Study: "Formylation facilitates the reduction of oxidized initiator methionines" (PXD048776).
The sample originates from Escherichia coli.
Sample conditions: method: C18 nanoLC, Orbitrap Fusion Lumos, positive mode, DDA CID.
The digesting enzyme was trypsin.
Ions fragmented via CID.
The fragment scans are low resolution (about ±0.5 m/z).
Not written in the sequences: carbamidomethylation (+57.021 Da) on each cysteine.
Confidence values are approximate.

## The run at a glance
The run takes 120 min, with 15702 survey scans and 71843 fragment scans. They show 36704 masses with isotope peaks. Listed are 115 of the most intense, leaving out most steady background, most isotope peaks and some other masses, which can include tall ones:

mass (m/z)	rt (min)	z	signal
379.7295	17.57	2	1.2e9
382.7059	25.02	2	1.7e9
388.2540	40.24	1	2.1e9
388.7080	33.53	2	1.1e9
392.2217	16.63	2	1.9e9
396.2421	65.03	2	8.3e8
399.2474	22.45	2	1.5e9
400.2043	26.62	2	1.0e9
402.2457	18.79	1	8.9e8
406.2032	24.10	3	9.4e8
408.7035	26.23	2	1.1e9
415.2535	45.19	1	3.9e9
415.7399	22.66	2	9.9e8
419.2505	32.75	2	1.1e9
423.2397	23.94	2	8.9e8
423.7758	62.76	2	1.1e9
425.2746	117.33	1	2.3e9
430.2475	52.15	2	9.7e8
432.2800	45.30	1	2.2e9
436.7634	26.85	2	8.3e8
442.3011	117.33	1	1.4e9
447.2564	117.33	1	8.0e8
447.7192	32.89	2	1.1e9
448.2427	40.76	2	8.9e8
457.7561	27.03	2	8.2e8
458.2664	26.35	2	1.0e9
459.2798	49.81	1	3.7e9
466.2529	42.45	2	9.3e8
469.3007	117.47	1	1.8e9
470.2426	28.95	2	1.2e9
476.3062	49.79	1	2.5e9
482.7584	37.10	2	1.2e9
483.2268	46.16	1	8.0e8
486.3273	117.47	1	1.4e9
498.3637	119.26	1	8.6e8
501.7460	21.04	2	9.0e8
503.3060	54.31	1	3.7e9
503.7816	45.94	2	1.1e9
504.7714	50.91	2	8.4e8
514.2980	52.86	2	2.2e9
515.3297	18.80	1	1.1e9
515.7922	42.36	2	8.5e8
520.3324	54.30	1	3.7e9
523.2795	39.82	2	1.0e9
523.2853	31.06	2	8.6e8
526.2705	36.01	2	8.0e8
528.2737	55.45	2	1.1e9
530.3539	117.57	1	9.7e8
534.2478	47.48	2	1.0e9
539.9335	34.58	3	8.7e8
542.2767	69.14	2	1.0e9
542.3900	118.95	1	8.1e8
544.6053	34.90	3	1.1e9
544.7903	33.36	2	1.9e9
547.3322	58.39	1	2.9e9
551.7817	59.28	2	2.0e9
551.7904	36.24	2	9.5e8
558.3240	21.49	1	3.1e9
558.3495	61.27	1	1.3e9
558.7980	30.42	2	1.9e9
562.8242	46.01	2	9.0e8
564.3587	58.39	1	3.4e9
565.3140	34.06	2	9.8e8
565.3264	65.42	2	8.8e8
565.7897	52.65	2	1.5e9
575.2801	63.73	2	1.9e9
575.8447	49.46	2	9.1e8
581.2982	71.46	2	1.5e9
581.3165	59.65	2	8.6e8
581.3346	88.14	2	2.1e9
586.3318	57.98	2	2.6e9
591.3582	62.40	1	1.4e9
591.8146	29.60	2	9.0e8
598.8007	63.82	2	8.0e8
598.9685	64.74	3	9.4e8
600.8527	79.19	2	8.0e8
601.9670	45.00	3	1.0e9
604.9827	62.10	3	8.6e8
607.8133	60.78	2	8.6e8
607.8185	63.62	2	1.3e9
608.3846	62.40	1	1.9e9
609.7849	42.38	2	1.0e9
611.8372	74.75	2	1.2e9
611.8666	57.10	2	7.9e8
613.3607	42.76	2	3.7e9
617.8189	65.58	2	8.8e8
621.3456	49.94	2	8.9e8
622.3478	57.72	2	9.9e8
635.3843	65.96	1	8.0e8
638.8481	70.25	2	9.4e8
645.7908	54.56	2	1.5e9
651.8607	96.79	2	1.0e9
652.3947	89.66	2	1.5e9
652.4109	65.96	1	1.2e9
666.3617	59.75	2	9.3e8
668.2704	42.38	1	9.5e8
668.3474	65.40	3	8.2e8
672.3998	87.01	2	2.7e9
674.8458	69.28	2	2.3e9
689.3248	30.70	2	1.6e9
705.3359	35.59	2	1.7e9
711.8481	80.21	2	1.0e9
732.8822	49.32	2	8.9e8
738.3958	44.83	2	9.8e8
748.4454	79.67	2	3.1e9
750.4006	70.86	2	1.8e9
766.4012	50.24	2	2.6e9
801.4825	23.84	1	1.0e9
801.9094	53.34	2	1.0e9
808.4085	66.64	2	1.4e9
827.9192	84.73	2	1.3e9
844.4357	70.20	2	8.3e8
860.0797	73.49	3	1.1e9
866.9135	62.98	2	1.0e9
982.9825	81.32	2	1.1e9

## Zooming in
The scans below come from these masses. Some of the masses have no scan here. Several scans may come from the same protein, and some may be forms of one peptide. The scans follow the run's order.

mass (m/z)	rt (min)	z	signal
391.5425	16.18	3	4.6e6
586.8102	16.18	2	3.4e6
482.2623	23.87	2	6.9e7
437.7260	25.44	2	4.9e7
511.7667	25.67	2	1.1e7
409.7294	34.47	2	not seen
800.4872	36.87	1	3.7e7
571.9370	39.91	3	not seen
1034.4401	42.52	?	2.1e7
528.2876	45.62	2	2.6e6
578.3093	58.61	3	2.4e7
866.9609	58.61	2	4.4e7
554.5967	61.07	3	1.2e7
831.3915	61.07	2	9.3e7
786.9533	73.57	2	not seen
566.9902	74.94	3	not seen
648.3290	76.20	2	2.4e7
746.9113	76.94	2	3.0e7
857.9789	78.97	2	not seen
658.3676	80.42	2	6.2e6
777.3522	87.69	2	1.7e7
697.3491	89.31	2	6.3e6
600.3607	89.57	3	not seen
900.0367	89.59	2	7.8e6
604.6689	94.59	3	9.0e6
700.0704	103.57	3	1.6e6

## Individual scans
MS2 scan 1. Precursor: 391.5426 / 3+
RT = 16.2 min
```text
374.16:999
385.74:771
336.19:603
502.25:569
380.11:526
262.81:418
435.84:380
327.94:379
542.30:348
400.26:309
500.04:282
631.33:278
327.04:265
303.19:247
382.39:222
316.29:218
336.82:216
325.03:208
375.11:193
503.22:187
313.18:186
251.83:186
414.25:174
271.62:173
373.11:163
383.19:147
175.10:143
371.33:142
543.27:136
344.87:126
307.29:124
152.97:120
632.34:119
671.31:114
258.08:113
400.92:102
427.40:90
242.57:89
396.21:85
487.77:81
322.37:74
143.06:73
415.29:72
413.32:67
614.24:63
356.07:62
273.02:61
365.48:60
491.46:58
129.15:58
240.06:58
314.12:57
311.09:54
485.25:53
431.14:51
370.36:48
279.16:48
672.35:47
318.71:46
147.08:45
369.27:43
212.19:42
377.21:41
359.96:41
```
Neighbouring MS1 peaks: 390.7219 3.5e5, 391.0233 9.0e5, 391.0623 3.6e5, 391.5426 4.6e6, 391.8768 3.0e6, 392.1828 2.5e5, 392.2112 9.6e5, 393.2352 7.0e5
Assignment: RGVTQEQAQR [0.99]
From: NADP-dependent malic enzyme (maeB, P76558)
Marked peaks:
- 175.10: y1
- 303.19: y2
- 374.16: y3
- 502.25: y4
- 251.83: y4^2+
- 631.33: y5
- 316.29: y5^2+
- 380.11: y6^2+
- 313.18: b3
- 414.25: b4
- 542.30: b5
- 271.62: b5^2+
- 671.31: b6
- 336.19: b6^2+
- 400.26: b7^2+
- 435.84: b8^2+
- 485.25: y4-NH3
- 614.24: y5-NH3
- 396.21: b4-H2O
- 262.81: b5-H2O^2+
- 129.15: a1
- 500.04: b9^2+ or y9-H2O^2+
- 385.74: parent-H2O^3+
- 375.11: y3 M+1
- 503.22: y4 M+1
- 543.27: b5 M+1
- 632.34: y5 M+1
- 672.35: b6 M+1

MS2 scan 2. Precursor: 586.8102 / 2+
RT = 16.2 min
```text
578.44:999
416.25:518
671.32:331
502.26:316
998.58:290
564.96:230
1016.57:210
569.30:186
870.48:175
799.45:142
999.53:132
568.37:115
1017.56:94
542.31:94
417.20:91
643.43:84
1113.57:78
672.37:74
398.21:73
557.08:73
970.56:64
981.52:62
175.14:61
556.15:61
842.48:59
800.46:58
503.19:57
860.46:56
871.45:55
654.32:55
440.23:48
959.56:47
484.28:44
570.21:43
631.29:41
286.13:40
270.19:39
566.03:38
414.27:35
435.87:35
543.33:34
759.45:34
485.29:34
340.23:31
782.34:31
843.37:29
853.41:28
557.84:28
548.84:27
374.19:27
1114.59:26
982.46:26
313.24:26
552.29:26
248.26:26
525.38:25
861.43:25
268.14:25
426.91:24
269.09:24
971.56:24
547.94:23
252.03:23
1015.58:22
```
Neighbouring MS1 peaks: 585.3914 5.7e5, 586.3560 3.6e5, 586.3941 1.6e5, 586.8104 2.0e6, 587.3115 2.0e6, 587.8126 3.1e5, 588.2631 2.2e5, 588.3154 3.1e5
The same neutral mass as scan 1, at another charge and at about the same time. Shared peaks include scan 1's b3, b4, b5, b6, y1, y3, y4 and y5.
Assignment: RGVTQEQAQR [0.99]
From: NADP-dependent malic enzyme (maeB, P76558)
Marked peaks:
- 175.14: y1
- 374.19: y3
- 502.26: y4
- 631.29: y5
- 759.45: y6
- 860.46: y7
- 959.56: y8
- 1016.57: y9
- 313.24: b3
- 414.27: b4
- 542.31: b5
- 671.32: b6
- 799.45: b7
- 870.48: b8
- 998.58: b9
- 286.13: y2-NH3
- 484.28: y4-H2O
- 525.38: b5-NH3
- 654.32: b6-NH3
- 782.34: b7-NH3
- 853.41: b8-NH3
- 981.52: b9-NH3
- 643.43: a6
- 970.56: a9
- 503.19: y4 M+1
- 543.33: b5 M+1
- 672.37: b6 M+1
- 800.46: b7 M+1
- 861.43: y7 M+1
- 871.45: b8 M+1
- 982.46: b9-NH3 M+1
- 1017.56: y9 M+1

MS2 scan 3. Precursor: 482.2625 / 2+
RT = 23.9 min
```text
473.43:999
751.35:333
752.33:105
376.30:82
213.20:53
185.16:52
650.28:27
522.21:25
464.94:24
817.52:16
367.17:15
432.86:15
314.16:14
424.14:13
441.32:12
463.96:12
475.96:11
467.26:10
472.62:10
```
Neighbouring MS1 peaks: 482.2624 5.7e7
Assignment: VLTQEM(ox)VK [0.99]
From: NADP-dependent malic enzyme (maeB, P76558)
Marked peaks:
- 522.21: y4
- 650.28: y5
- 751.35: y6
- 376.30: y6^2+
- 213.20: b2
- 314.16: b3
- 185.16: a2
- 473.43: parent-H2O^2+
- 752.33: y6 M+1

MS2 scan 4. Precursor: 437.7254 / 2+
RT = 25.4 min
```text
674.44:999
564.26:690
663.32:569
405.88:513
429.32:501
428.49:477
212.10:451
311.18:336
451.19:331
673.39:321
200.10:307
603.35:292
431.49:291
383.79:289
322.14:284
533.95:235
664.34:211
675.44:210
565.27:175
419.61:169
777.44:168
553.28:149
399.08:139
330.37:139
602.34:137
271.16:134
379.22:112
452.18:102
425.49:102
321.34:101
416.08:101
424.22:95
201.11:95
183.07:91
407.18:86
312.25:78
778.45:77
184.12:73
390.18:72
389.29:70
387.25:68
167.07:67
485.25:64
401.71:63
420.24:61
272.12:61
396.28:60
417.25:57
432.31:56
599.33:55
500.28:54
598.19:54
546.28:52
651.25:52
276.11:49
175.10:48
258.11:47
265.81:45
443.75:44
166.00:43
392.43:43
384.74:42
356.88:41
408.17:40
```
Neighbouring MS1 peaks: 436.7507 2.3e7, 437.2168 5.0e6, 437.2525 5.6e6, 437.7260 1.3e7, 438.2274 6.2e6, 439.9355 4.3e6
Assignment: PNVIEM(ox)R [0.99]
From: NADP-dependent malic enzyme (maeB, P76558)
Marked peaks:
- 175.10: y1
- 322.14: y2
- 451.19: y3
- 564.26: y4
- 663.32: y5
- 777.44: y6
- 389.29: y6^2+
- 212.10: b2
- 311.18: b3
- 424.22: b4
- 553.28: b5
- 546.28: y4-H2O
- 407.18: b4-NH3
- 396.28: a4
- 428.49: parent-H2O^2+
- 452.18: y3 M+1
- 565.27: y4 M+1
- 664.34: y5 M+1
- 778.45: y6 M+1

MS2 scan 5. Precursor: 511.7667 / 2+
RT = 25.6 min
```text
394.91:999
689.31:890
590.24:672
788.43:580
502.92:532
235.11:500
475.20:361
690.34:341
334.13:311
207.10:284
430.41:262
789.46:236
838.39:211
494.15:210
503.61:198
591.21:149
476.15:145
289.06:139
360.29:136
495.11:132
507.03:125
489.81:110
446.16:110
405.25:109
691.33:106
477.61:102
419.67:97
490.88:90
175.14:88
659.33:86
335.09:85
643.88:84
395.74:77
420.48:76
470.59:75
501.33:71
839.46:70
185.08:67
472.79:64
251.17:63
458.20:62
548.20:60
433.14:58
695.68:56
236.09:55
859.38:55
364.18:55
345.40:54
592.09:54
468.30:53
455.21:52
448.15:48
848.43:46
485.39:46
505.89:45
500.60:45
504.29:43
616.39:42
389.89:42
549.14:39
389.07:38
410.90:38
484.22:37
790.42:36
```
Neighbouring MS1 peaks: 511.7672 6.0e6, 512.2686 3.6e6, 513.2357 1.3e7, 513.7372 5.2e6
Assignment: YAVVDDGKR [0.99]
From: NADP-dependent malic enzyme (maeB, P76558)
Marked peaks:
- 175.14: y1
- 360.29: y3
- 475.20: y4
- 590.24: y5
- 689.31: y6
- 788.43: y7
- 394.91: y7^2+
- 859.38: y8
- 430.41: y8^2+
- 235.11: b2
- 334.13: b3
- 433.14: b4
- 548.20: b5
- 848.43: b8
- 458.20: y4-NH3
- 207.10: a2
- 405.25: a4
- 502.92: parent-H2O^2+
- 476.15: y4 M+1
- 591.21: y5 M+1
- 690.34: y6 M+1
- 789.46: y7 M+1

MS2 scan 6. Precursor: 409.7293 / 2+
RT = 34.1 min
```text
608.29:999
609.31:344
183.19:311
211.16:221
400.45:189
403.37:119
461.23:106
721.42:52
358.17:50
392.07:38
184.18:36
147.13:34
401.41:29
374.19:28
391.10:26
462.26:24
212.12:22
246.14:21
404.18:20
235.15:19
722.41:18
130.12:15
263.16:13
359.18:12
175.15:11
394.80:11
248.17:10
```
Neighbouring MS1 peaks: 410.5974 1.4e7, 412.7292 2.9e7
Assignment: PIFSQAR [0.99]
From: NADP-dependent malic enzyme (maeB, P76558)
Marked peaks:
- 175.15: y1
- 246.14: y2
- 374.19: y3
- 461.23: y4
- 608.29: y5
- 721.42: y6
- 211.16: b2
- 358.17: b3
- 183.19: a2
- 400.45: parent-H2O^2+
- 359.18: b3 M+1
- 462.26: y4 M+1
- 609.31: y5 M+1
- 722.41: y6 M+1

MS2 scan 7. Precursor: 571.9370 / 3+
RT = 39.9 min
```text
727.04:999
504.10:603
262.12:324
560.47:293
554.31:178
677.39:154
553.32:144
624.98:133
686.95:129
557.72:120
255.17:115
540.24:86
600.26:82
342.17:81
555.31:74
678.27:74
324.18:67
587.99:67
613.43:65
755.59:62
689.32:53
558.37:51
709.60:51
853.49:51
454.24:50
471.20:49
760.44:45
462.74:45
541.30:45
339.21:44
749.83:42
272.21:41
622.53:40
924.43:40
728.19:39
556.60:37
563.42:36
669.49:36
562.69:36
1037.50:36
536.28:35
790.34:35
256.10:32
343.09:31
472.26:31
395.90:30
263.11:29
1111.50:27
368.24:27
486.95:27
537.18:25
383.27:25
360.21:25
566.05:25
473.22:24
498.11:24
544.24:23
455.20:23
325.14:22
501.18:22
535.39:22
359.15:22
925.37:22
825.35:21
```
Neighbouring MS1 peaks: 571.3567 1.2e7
Assignment: GFHEEPQVLHYDSR [0.99]
From: Methionine aminopeptidase (map, P0AE20)
Marked peaks:
- 262.12: y2
- 540.24: y4
- 677.39: y5
- 790.34: y6
- 557.72: y9^2+
- 686.95: y11^2+
- 504.10: y12^3+
- 553.32: y13^3+
- 342.17: b3
- 471.20: b4
- 600.26: b5
- 825.35: b7
- 924.43: b8
- 462.74: b8^2+
- 1037.50: b9
- 587.99: b10^2+
- 727.04: b12^2+
- 359.15: y3-H2O
- 360.21: y3-NH3
- 324.18: b3-H2O
- 678.27: y5 M+1
- 925.37: b8 M+1

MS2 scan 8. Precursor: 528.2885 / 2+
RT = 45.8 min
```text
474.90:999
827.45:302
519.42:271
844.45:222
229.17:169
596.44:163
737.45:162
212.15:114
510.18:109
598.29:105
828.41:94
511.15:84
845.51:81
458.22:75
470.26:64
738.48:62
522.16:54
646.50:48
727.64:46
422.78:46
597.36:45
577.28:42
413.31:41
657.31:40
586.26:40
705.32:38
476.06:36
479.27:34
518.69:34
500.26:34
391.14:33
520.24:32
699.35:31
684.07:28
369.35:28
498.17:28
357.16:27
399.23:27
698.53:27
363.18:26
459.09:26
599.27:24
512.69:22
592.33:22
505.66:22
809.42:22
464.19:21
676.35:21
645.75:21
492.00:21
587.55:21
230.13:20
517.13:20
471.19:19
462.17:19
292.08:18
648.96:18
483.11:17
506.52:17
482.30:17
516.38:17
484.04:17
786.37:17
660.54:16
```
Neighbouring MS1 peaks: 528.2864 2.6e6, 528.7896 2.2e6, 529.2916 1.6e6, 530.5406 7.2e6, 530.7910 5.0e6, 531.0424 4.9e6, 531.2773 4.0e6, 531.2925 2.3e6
Assignment: AVVEAQTQPL [0.99]
From: NADP-dependent malic enzyme (maeB, P76558)
Marked peaks:
- 229.17: y2
- 357.16: y3
- 458.22: y4
- 586.26: y5
- 657.31: y6
- 399.23: b4
- 470.26: b5
- 598.29: b6
- 699.35: b7
- 827.45: b8
- 212.15: y2-NH3
- 809.42: b8-H2O
- 519.42: parent-H2O^2+
- 459.09: y4 M+1
- 471.19: b5 M+1
- 599.27: b6 M+1
- 828.41: b8 M+1

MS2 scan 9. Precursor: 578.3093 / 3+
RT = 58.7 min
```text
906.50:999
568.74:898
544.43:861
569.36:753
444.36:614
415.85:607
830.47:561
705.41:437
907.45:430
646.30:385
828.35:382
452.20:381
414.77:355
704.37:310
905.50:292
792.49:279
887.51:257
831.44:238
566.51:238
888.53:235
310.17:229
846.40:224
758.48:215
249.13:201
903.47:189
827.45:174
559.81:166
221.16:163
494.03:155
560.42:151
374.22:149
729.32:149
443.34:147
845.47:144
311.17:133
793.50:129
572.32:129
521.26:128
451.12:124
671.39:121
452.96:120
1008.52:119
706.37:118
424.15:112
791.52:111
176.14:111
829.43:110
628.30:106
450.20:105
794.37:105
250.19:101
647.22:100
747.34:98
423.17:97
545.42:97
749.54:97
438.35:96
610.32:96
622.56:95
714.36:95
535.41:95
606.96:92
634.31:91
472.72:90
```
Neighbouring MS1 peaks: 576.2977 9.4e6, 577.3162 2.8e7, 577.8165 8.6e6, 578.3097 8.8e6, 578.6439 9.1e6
Assignment: VSSSEGVTVGPVLM(ox)GVAK [0.90]
From: NADP-dependent malic enzyme (maeB, P76558)
Marked peaks:
- 374.22: y4
- 521.26: y5
- 634.31: y6
- 830.47: y8
- 415.85: y8^2+
- 887.51: y9
- 444.36: y9^2+
- 494.03: y10^2+
- 544.43: y11^2+
- 622.56: y13^2+
- 646.30: b7
- 747.34: b8
- 846.40: b9
- 903.47: b10
- 452.20: b10^2+
- 606.96: b13^2+
- 758.48: b16^2+
- 628.30: b7-H2O
- 729.32: b8-H2O
- 414.77: b9-H2O^2+
- 443.34: b10-H2O^2+
- 671.39: b14-H2O^2+
- 749.54: b16-H2O^2+
- 572.32: parent-H2O^3+
- 647.22: b7 M+1
- 831.44: y8 M+1

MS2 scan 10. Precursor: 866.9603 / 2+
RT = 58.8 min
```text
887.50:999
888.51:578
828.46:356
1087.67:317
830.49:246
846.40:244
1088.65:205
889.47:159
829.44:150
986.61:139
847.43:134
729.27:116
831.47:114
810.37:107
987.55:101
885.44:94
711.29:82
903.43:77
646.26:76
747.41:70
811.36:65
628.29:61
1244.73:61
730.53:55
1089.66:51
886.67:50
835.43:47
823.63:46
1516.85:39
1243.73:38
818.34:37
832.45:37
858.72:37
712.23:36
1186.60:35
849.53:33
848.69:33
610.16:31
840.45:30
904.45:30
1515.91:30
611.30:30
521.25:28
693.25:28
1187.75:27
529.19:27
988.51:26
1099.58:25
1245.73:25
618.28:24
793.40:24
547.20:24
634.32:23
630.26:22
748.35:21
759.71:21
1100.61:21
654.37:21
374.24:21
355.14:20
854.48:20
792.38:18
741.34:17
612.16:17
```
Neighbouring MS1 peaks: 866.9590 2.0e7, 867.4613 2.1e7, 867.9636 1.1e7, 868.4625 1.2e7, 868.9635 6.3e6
The same neutral mass as scan 9, in a different charge state and at about the same time. Shared peaks include that scan's b8, b9, b10, y4, y5, y6, y8 and y9.
Assignment: VSSSEGVTVGPVLM(ox)GVAK [0.99]
From: NADP-dependent malic enzyme (maeB, P76558)
Marked peaks:
- 374.24: y4
- 521.25: y5
- 634.32: y6
- 830.49: y8
- 887.50: y9
- 986.61: y10
- 1087.67: y11
- 1186.60: y12
- 1243.73: y13
- 730.53: y15^2+
- 547.20: b6
- 646.26: b7
- 747.41: b8
- 846.40: b9
- 903.43: b10
- 1099.58: b12
- 1515.91: b16
- 529.19: b6-H2O
- 628.29: b7-H2O
- 729.27: b8-H2O
- 828.46: b9-H2O
- 885.44: b10-H2O
- 618.28: a7
- 748.35: b8 M+1
- 829.44: b9-H2O M+1
- 831.47: y8 M+1
- 847.43: b9 M+1
- 888.51: y9 M+1
- 904.45: b10 M+1
- 987.55: y10 M+1
- 1088.65: y11 M+1
- 1100.61: b12 M+1
- 1187.75: y12 M+1

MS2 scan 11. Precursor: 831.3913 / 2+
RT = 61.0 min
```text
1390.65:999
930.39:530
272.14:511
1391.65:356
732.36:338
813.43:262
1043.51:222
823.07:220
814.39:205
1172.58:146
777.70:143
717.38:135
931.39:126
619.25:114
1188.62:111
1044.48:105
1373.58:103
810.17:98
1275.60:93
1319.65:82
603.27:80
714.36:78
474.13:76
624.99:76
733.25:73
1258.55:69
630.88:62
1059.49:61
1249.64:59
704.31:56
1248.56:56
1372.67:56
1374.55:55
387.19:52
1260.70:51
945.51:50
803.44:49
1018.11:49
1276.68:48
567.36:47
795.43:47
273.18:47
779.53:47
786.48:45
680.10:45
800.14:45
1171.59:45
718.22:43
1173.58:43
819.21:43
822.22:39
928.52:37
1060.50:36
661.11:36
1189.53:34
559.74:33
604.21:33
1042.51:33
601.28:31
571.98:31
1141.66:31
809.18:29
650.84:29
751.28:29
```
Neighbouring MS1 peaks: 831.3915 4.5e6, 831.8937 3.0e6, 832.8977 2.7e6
Assignment: AGVDFEIVNNESDPR [0.99]
From: NADP-dependent malic enzyme (maeB, P76558)
Marked peaks:
- 272.14: y2
- 387.19: y3
- 474.13: y4
- 603.27: y5
- 717.38: y6
- 930.39: y8
- 1043.51: y9
- 1172.58: y10
- 1319.65: y11
- 619.25: b6
- 732.36: b7
- 945.51: b9
- 1059.49: b10
- 1188.62: b11
- 1275.60: b12
- 1390.65: b13
- 601.28: b6-H2O
- 714.36: b7-H2O
- 813.43: b8-H2O
- 928.52: b9-NH3
- 1042.51: b10-NH3
- 1171.59: b11-NH3
- 1258.55: b12-NH3
- 1372.67: b13-H2O
- 1373.58: b13-NH3
- 803.44: a8
- 604.21: y5 M+1
- 718.22: y6 M+1
- 733.25: b7 M+1
- 931.39: y8 M+1
- 1044.48: y9 M+1
- 1060.50: b10 M+1
- 1173.58: y10 M+1
- 1189.53: b11 M+1
- 1276.68: b12 M+1
- 1374.55: b13-NH3 M+1
- 1391.65: b13 M+1

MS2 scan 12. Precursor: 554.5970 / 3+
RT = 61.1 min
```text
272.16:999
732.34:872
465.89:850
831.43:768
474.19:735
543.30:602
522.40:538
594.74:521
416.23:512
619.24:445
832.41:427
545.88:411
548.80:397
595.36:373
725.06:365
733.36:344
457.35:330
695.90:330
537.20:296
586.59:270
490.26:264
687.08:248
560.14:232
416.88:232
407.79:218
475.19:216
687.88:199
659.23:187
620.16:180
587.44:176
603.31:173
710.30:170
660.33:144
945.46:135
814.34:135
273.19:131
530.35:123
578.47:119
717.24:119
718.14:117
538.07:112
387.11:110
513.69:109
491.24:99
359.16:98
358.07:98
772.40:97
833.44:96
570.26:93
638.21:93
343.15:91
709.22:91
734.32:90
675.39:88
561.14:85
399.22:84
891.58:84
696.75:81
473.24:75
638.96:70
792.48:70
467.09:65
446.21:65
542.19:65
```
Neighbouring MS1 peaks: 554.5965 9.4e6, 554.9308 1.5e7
Same neutral mass as scan 11, in a different charge state and at about the same time. Shared peaks include that scan's b6, b7, b9, y2, y3, y4, y5 and y6.
Assignment: AGVDFEIVNNESDPR [0.99]
From: NADP-dependent malic enzyme (maeB, P76558)
Marked peaks:
- 272.16: y2
- 387.11: y3
- 474.19: y4
- 603.31: y5
- 717.24: y6
- 359.16: y6^2+
- 465.89: y8^2+
- 522.40: y9^2+
- 343.15: b4
- 490.26: b5
- 619.24: b6
- 732.34: b7
- 945.46: b9
- 530.35: b10^2+
- 594.74: b11^2+
- 638.21: b12^2+
- 695.90: b13^2+
- 814.34: y7-NH3
- 416.23: y7^2+ or b8^2+
- 831.43: b8 or y7
- 548.80: parent-H2O^3+
- 475.19: y4 M+1
- 491.24: b5 M+1
- 620.16: b6 M+1
- 733.36: b7 M+1

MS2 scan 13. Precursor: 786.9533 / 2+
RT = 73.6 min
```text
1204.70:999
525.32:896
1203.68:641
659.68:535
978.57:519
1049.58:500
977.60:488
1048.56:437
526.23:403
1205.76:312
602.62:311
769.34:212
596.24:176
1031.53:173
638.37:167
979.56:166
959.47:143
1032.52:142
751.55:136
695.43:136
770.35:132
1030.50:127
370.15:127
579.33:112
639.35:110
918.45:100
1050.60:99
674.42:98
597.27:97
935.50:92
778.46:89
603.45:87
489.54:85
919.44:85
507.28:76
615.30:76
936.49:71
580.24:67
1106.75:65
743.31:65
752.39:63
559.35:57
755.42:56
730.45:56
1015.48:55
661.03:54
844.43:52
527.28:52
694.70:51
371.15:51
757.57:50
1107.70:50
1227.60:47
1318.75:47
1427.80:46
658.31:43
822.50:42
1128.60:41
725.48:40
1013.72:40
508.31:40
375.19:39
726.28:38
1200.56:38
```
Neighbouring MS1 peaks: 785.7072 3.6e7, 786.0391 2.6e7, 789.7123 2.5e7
Assignment: ALANPEPEILPPLAK [0.99]
From: NADP-dependent malic enzyme (maeB, P76558)
Marked peaks:
- 525.32: y5
- 638.37: y6
- 977.60: y9
- 489.54: y9^2+
- 1106.75: y10
- 1203.68: y11
- 602.62: y11^2+
- 659.68: y12^2+
- 370.15: b4
- 596.24: b6
- 822.50: b8
- 935.50: b9
- 1048.56: b10
- 507.28: y5-H2O
- 579.33: b6-NH3
- 918.45: b9-NH3
- 1030.50: b10-H2O
- 1031.53: b10-NH3
- 1128.60: b11-NH3
- 751.55: y7 or y14^2+
- 526.23: y5 M+1
- 1032.52: b10-NH3 M+1
- 1107.70: y10 M+1

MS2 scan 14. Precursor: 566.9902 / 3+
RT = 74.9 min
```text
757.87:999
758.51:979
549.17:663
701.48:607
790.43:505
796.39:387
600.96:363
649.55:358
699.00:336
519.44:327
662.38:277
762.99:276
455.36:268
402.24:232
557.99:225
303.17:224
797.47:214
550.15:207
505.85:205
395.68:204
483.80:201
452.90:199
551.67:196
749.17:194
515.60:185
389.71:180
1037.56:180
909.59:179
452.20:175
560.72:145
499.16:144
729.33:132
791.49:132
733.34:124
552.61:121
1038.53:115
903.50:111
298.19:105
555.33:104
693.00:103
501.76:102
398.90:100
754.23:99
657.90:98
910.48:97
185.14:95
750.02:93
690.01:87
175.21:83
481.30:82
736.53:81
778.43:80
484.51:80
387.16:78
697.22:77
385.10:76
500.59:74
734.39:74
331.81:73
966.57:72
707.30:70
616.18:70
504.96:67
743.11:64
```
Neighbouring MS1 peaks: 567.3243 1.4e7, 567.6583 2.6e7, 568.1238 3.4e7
Assignment: ALISNPTVIGAIM(ox)VQR [0.99]
From: NADP-dependent malic enzyme (maeB, P76558)
Marked peaks:
- 175.21: y1
- 303.17: y2
- 402.24: y3
- 549.17: y4
- 662.38: y5
- 331.81: y5^2+
- 733.34: y6
- 790.43: y7
- 395.68: y7^2+
- 903.50: y8
- 452.20: y8^2+
- 501.76: y9^2+
- 600.96: y11^2+
- 657.90: y12^2+
- 701.48: y13^2+
- 757.87: y14^2+
- 185.14: b2
- 298.19: b3
- 499.16: b5
- 796.39: b8
- 398.90: b8^2+
- 909.59: b9
- 455.36: b9^2+
- 966.57: b10
- 483.80: b10^2+
- 1037.56: b11
- 519.44: b11^2+
- 649.55: b13^2+
- 699.00: b14^2+
- 762.99: b15^2+
- 481.30: b5-H2O
- 778.43: b8-H2O
- 389.71: b8-H2O^2+
- 690.01: b14-H2O^2+
- 550.15: y4 M+1
- 734.39: y6 M+1
- 791.49: y7 M+1
- 797.47: b8 M+1
- 910.48: b9 M+1
- 1038.53: b11 M+1

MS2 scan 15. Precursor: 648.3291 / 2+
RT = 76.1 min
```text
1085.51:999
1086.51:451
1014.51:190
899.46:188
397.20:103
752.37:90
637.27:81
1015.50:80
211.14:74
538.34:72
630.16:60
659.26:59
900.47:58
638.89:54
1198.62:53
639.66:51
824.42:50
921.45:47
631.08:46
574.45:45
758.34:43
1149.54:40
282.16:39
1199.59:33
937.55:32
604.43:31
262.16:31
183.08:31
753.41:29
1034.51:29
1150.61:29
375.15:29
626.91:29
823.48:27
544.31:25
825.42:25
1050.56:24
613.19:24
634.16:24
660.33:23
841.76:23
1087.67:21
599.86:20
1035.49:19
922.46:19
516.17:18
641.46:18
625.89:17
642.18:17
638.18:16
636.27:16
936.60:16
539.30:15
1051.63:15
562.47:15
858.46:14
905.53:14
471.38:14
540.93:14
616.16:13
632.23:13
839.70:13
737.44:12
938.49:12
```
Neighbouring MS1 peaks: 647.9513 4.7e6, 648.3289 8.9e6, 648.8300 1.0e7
Assignment: PIADFDVYIDK [0.99]
From: NADP-dependent malic enzyme (maeB, P76558)
Marked peaks:
- 262.16: y2
- 375.15: y3
- 538.34: y4
- 637.27: y5
- 752.37: y6
- 899.46: y7
- 1014.51: y8
- 1085.51: y9
- 1198.62: y10
- 211.14: b2
- 282.16: b3
- 397.20: b4
- 544.31: b5
- 659.26: b6
- 758.34: b7
- 921.45: b8
- 1034.51: b9
- 1149.54: b10
- 183.08: a2
- 539.30: y4 M+1
- 638.18: y5 M+1
- 660.33: b6 M+1
- 753.41: y6 M+1
- 900.47: y7 M+1
- 922.46: b8 M+1
- 1015.50: y8 M+1
- 1035.49: b9 M+1
- 1086.51: y9 M+1
- 1150.61: b10 M+1
- 1199.59: y10 M+1

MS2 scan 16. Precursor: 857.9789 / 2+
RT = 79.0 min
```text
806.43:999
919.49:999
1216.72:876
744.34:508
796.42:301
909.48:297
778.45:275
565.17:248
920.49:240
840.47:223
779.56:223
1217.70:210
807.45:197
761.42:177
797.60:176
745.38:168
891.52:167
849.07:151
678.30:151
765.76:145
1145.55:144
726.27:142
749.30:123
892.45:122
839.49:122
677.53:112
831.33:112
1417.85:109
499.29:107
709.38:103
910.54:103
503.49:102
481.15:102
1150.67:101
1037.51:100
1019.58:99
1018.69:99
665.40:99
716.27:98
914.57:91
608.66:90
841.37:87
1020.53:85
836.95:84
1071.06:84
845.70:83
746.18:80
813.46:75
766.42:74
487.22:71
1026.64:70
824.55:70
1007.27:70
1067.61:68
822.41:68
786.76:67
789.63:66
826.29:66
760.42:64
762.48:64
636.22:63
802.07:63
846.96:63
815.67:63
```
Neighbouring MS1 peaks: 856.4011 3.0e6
Against scan 14, the neutral mass is about 15.99 Da heavier. The peaks in common include that scan's b5, b8, b9 and b11. Shifted by that mass: scan 14's y4 to 565.17, y5 to 678.30, y6 to 749.30, y7 to 806.43, y8 to 919.49.
Assignment: ALISNPTVIGAIM(diox)VQR [0.85]
From: NADP-dependent malic enzyme (maeB, P76558)
Marked peaks:
- 565.17: y4
- 678.30: y5
- 749.30: y6
- 806.43: y7
- 919.49: y8
- 1216.72: y11
- 1417.85: y13
- 709.38: y13^2+
- 822.41: y15^2+
- 499.29: b5
- 796.42: b8
- 909.48: b9
- 1037.51: b11
- 1150.67: b12
- 813.46: y15-H2O^2+
- 481.15: b5-H2O
- 778.45: b8-H2O
- 891.52: b9-H2O
- 1019.58: b11-H2O
- 849.07: parent-H2O^2+
- 797.60: b8 M+1
- 807.45: y7 M+1
- 910.54: b9 M+1
- 920.49: y8 M+1
- 1217.70: y11 M+1

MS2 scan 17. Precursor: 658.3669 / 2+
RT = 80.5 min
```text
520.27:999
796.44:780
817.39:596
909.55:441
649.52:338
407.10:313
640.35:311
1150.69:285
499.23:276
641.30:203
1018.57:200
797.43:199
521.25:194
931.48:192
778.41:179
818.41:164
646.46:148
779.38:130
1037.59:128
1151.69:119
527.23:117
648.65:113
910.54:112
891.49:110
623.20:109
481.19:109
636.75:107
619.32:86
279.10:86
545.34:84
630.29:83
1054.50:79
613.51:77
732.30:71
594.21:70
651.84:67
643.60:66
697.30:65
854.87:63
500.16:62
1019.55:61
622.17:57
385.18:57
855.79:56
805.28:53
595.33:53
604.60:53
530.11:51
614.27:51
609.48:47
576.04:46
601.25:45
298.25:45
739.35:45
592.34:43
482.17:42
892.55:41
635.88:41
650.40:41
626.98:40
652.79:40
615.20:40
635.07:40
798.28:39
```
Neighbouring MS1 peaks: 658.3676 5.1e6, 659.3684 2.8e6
Compared with scan 14, the neutral mass is about 383.23 Da lighter. Recurring here: scan 14's b3, b5, b8, b9 and b11. Shifted by that mass: scan 14's y5 to 279.10 (y2 here), y7 to 407.10 (y4 here), y8 to 520.27 (y5 here).
Assignment: ALISNPTVIGAIM(ox) [0.99]
From: NADP-dependent malic enzyme (maeB, P76558)
Marked peaks:
- 279.10: y2
- 407.10: y4
- 520.27: y5
- 619.32: y6
- 817.39: y8
- 931.48: y9
- 1018.57: y10
- 298.25: b3
- 385.18: b4
- 499.23: b5
- 697.30: b7
- 796.44: b8
- 909.55: b9
- 1037.59: b11
- 1150.69: b12
- 481.19: b5-H2O
- 778.41: b8-H2O
- 891.49: b9-H2O
- 649.52: parent-H2O^2+
- 500.16: b5 M+1
- 521.25: y5 M+1
- 797.43: b8 M+1
- 818.41: y8 M+1
- 910.54: b9 M+1
- 1151.69: b12 M+1

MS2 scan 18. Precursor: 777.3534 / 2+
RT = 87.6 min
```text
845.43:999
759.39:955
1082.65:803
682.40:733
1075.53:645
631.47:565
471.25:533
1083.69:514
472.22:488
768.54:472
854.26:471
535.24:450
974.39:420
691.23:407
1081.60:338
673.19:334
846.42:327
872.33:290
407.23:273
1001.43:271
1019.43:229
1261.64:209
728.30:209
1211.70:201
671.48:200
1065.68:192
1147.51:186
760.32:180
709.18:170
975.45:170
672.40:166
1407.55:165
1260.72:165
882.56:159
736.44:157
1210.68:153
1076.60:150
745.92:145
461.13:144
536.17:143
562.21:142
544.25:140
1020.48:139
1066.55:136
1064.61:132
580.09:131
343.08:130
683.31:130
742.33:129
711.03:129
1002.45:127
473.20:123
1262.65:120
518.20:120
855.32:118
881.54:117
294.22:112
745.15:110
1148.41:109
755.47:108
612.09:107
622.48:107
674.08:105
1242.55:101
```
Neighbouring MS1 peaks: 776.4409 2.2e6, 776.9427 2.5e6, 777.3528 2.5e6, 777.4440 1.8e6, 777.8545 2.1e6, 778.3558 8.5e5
Assignment: EYWTEYFQIM(ox)K [0.99]
From: NADP-dependent malic enzyme (maeB, P76558)
Marked peaks:
- 294.22: y2
- 407.23: y3
- 535.24: y4
- 682.40: y5
- 845.43: y6
- 974.39: y7
- 1075.53: y8
- 1261.64: y9
- 631.47: y9^2+
- 709.18: b5
- 872.33: b6
- 1019.43: b7
- 1147.51: b8
- 1407.55: b10
- 461.13: b3-H2O
- 562.21: b4-H2O
- 691.23: b5-H2O
- 854.26: b6-H2O
- 1001.43: b7-H2O
- 1242.55: b9-H2O
- 768.54: parent-H2O^2+
- 536.17: y4 M+1
- 683.31: y5 M+1
- 846.42: y6 M+1
- 855.32: b6-H2O M+1
- 975.45: y7 M+1
- 1002.45: b7-H2O M+1
- 1020.48: b7 M+1
- 1076.60: y8 M+1
- 1148.41: b8 M+1
- 1262.65: y9 M+1

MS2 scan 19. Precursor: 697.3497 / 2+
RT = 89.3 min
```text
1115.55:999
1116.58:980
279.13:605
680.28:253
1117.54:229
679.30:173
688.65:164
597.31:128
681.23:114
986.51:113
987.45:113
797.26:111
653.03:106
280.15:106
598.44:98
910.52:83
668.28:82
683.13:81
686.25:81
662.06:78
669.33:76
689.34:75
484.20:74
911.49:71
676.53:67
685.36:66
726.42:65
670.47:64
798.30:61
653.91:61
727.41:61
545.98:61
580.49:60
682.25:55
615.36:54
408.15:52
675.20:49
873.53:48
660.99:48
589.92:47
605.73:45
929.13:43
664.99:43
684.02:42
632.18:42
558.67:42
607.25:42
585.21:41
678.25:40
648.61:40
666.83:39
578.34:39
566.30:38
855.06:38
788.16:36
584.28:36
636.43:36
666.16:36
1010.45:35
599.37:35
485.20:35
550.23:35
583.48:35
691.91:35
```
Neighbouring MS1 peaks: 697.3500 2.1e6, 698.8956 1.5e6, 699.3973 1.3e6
Assignment: LAAEVLEM(ox)IEPY [0.99]
From: Methionine aminopeptidase (map, P0AE20)
Marked peaks:
- 279.13: y2
- 408.15: y3
- 668.28: y5
- 797.26: y6
- 910.52: y7
- 484.20: b5
- 597.31: b6
- 726.42: b7
- 873.53: b8
- 986.51: b9
- 1115.55: b10
- 688.65: parent-H2O^2+
- 798.30: y6 M+1

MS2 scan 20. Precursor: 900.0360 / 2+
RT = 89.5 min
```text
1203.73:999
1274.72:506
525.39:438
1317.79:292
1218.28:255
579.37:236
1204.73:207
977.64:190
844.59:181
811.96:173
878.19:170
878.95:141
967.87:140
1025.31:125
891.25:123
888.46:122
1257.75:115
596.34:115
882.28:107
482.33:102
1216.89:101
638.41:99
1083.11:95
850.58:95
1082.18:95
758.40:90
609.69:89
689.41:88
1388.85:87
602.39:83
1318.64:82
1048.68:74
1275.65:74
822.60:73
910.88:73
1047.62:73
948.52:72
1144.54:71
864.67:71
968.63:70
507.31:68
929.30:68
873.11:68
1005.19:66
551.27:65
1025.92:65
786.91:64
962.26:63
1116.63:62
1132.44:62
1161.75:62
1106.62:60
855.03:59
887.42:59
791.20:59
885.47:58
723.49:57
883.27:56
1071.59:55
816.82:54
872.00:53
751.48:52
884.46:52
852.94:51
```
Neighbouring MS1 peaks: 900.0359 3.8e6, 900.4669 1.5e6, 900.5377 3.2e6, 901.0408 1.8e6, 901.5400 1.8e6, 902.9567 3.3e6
Against scan 13, the neutral mass is about 226.17 Da heavier. Recurring here: that scan's y5, y6, y9, y10, y11 and y11^2+. Shifted by that mass: scan 13's b4 to 596.34 (b6 here), b6 to 822.60 (b8 here), b8 to 1048.68 (b10 here), b9 to 1161.75 (b11 here), b10 to 1274.72 (b12 here).
Assignment: ILALANPEPEILPPLAK [0.99]
From: NADP-dependent malic enzyme (maeB, P76558)
Marked peaks:
- 525.39: y5
- 638.41: y6
- 751.48: y7
- 977.64: y9
- 1106.62: y10
- 1203.73: y11
- 602.39: y11^2+
- 1317.79: y12
- 1388.85: y13
- 482.33: b5
- 596.34: b6
- 822.60: b8
- 1048.68: b10
- 1161.75: b11
- 1274.72: b12
- 507.31: y5-H2O
- 579.37: b6-NH3
- 1257.75: b12-NH3
- 891.25: parent-H2O^2+
- 1204.73: y11 M+1
- 1275.65: b12 M+1
- 1318.64: y12 M+1

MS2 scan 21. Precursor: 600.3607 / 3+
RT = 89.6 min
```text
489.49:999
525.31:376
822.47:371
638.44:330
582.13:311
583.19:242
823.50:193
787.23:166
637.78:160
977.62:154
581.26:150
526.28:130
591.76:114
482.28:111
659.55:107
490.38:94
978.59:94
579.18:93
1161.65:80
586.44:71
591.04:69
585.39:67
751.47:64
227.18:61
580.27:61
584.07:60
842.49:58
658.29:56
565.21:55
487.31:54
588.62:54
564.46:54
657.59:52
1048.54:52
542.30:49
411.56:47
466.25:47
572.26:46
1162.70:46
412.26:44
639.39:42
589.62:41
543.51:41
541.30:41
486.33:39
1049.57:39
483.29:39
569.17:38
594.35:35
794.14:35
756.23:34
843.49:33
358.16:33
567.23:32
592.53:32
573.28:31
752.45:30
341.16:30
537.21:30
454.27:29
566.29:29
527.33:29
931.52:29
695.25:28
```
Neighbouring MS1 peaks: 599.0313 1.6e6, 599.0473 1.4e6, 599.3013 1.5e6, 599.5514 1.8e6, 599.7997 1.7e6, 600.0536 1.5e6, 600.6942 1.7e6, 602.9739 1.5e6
The same neutral mass as scan 20, in a different charge state and at about the same time. The peaks in common include scan 20's b5, b8, b10, b11, y5, y6 and y9.
Assignment: ILALANPEPEILPPLAK [0.99]
From: NADP-dependent malic enzyme (maeB, P76558)
Marked peaks:
- 525.31: y5
- 638.44: y6
- 977.62: y9
- 489.49: y9^2+
- 659.55: y12^2+
- 787.23: y15^2+
- 227.18: b2
- 482.28: b5
- 822.47: b8
- 1048.54: b10
- 1161.65: b11
- 581.26: b11^2+
- 637.78: b12^2+
- 483.29: b5 M+1
- 526.28: y5 M+1
- 639.39: y6 M+1
- 823.50: b8 M+1
- 978.59: y9 M+1
- 1049.57: b10 M+1
- 1162.70: b11 M+1

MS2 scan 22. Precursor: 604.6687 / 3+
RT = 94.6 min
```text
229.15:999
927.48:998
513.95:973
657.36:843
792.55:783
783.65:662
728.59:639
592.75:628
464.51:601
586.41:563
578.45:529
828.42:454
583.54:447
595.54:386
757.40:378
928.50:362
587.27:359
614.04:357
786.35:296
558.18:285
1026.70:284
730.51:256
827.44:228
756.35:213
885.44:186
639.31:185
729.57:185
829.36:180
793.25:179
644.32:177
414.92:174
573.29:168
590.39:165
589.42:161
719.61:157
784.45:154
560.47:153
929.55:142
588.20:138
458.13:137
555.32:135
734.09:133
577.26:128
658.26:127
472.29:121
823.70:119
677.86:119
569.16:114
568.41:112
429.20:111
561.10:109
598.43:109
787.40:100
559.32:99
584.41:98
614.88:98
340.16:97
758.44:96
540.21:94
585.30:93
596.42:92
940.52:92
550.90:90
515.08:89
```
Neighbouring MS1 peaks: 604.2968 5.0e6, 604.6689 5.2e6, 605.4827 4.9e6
Relative to scan 8, this peptide measures about 756.42 Da heavier. Shared peaks include that scan's y2, y4, y5 and y6.
Assignment: IVNM(ox)VALAVVEAQTQPL [0.99]
From: NADP-dependent malic enzyme (maeB, P76558)
Marked peaks:
- 229.15: y2
- 458.13: y4
- 586.41: y5
- 657.36: y6
- 786.35: y7
- 885.44: y8
- 573.29: b5
- 644.32: b6
- 757.40: b7
- 828.42: b8
- 414.92: b8^2+
- 927.48: b9
- 464.51: b9^2+
- 1026.70: b10
- 513.95: b10^2+
- 578.45: b11^2+
- 614.04: b12^2+
- 677.86: b13^2+
- 728.59: b14^2+
- 792.55: b15^2+
- 340.16: y3-NH3
- 639.31: y6-H2O
- 555.32: b5-H2O
- 783.65: b15-H2O^2+
- 658.26: y6 M+1
- 758.44: b7 M+1
- 787.40: y7 M+1
- 829.36: b8 M+1
- 928.50: b9 M+1

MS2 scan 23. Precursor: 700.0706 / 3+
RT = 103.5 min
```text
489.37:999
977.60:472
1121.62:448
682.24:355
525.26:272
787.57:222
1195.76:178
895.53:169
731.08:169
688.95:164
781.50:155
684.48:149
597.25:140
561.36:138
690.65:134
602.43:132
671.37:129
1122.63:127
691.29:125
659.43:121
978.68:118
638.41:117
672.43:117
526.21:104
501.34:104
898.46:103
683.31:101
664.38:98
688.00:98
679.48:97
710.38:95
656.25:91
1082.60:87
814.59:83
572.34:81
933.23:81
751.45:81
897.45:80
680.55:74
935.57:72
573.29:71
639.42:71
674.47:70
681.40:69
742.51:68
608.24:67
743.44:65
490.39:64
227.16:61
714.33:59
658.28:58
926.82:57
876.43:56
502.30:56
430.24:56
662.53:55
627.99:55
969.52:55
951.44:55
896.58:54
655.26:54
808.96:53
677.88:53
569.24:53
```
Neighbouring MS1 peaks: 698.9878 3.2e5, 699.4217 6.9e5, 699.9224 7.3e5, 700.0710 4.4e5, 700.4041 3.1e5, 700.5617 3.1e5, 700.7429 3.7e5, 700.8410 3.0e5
Relative to scan 21, the neutral mass is about 299.13 Da heavier. Shared peaks include scan 21's y5, y6, y9, y9^2+ and y12^2+. Moved by the same mass, divided by the ion's charge: scan 21's b5 to 781.50 (b8 here), b8 to 1121.62 (b11 here), b11^2+ to 731.08 (b14^2+ here), b12^2+ to 787.57 (b15^2+ here).
Assignment: APMILALANPEPEILPPLAK [0.90]
From: NADP-dependent malic enzyme (maeB, P76558)
Marked peaks:
- 525.26: y5
- 638.41: y6
- 751.45: y7
- 977.60: y9
- 489.37: y9^2+
- 602.43: y11^2+
- 659.43: y12^2+
- 597.25: b6
- 710.38: b7
- 781.50: b8
- 895.53: b9
- 1121.62: b11
- 561.36: b11^2+
- 674.47: b13^2+
- 731.08: b14^2+
- 787.57: b15^2+
- 742.51: y14-H2O^2+
- 896.58: b9 M+1
- 978.68: y9 M+1
- 1122.63: b11 M+1

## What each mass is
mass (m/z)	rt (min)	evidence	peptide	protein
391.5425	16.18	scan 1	RGVTQEQAQR	maeB
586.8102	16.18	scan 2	RGVTQEQAQR	maeB
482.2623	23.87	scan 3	VLTQEM(ox)VK	maeB
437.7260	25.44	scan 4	PNVIEM(ox)R	maeB
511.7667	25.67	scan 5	YAVVDDGKR	maeB
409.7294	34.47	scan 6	PIFSQAR	maeB
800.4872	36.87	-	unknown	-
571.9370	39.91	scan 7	GFHEEPQVLHYDSR	map
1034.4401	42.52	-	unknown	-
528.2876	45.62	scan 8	AVVEAQTQPL	maeB
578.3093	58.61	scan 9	VSSSEGVTVGPVLM(ox)GVAK	maeB
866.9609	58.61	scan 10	VSSSEGVTVGPVLM(ox)GVAK	maeB
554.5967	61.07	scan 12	AGVDFEIVNNESDPR	maeB
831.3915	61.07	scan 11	AGVDFEIVNNESDPR	maeB
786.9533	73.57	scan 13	ALANPEPEILPPLAK	maeB
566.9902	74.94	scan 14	ALISNPTVIGAIM(ox)VQR	maeB
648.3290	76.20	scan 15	PIADFDVYIDK	maeB
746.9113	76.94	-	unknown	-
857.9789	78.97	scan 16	ALISNPTVIGAIM(diox)VQR	maeB
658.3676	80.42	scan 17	ALISNPTVIGAIM(ox)	maeB
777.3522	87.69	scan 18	EYWTEYFQIM(ox)K	maeB
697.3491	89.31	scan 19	LAAEVLEM(ox)IEPY	map
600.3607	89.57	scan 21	ILALANPEPEILPPLAK	maeB
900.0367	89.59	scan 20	ILALANPEPEILPPLAK	maeB
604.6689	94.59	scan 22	IVNM(ox)VALAVVEAQTQPL	maeB
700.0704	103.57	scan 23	APMILALANPEPEILPPLAK	maeB

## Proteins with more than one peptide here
- Scans 1, 2, 3, 4, 5, 6, 8, 9, 10, 11, 12, 13, 14, 15, 16, 17, 18, 20, 21, 22 and 23: 16 peptides of NADP-dependent malic enzyme (maeB, P76558). These scans cover residues 240-248, 268-275, 280-299, 409-419, 433-439, 476-482, 492-506, 509-519, 521-546, 712-729 and 743-759 of its 759 residues.
- Scans 7 and 19: 2 peptides of Methionine aminopeptidase (map, P0AE20). These scans cover residues 20-31 and 176-189 of its 264 residues.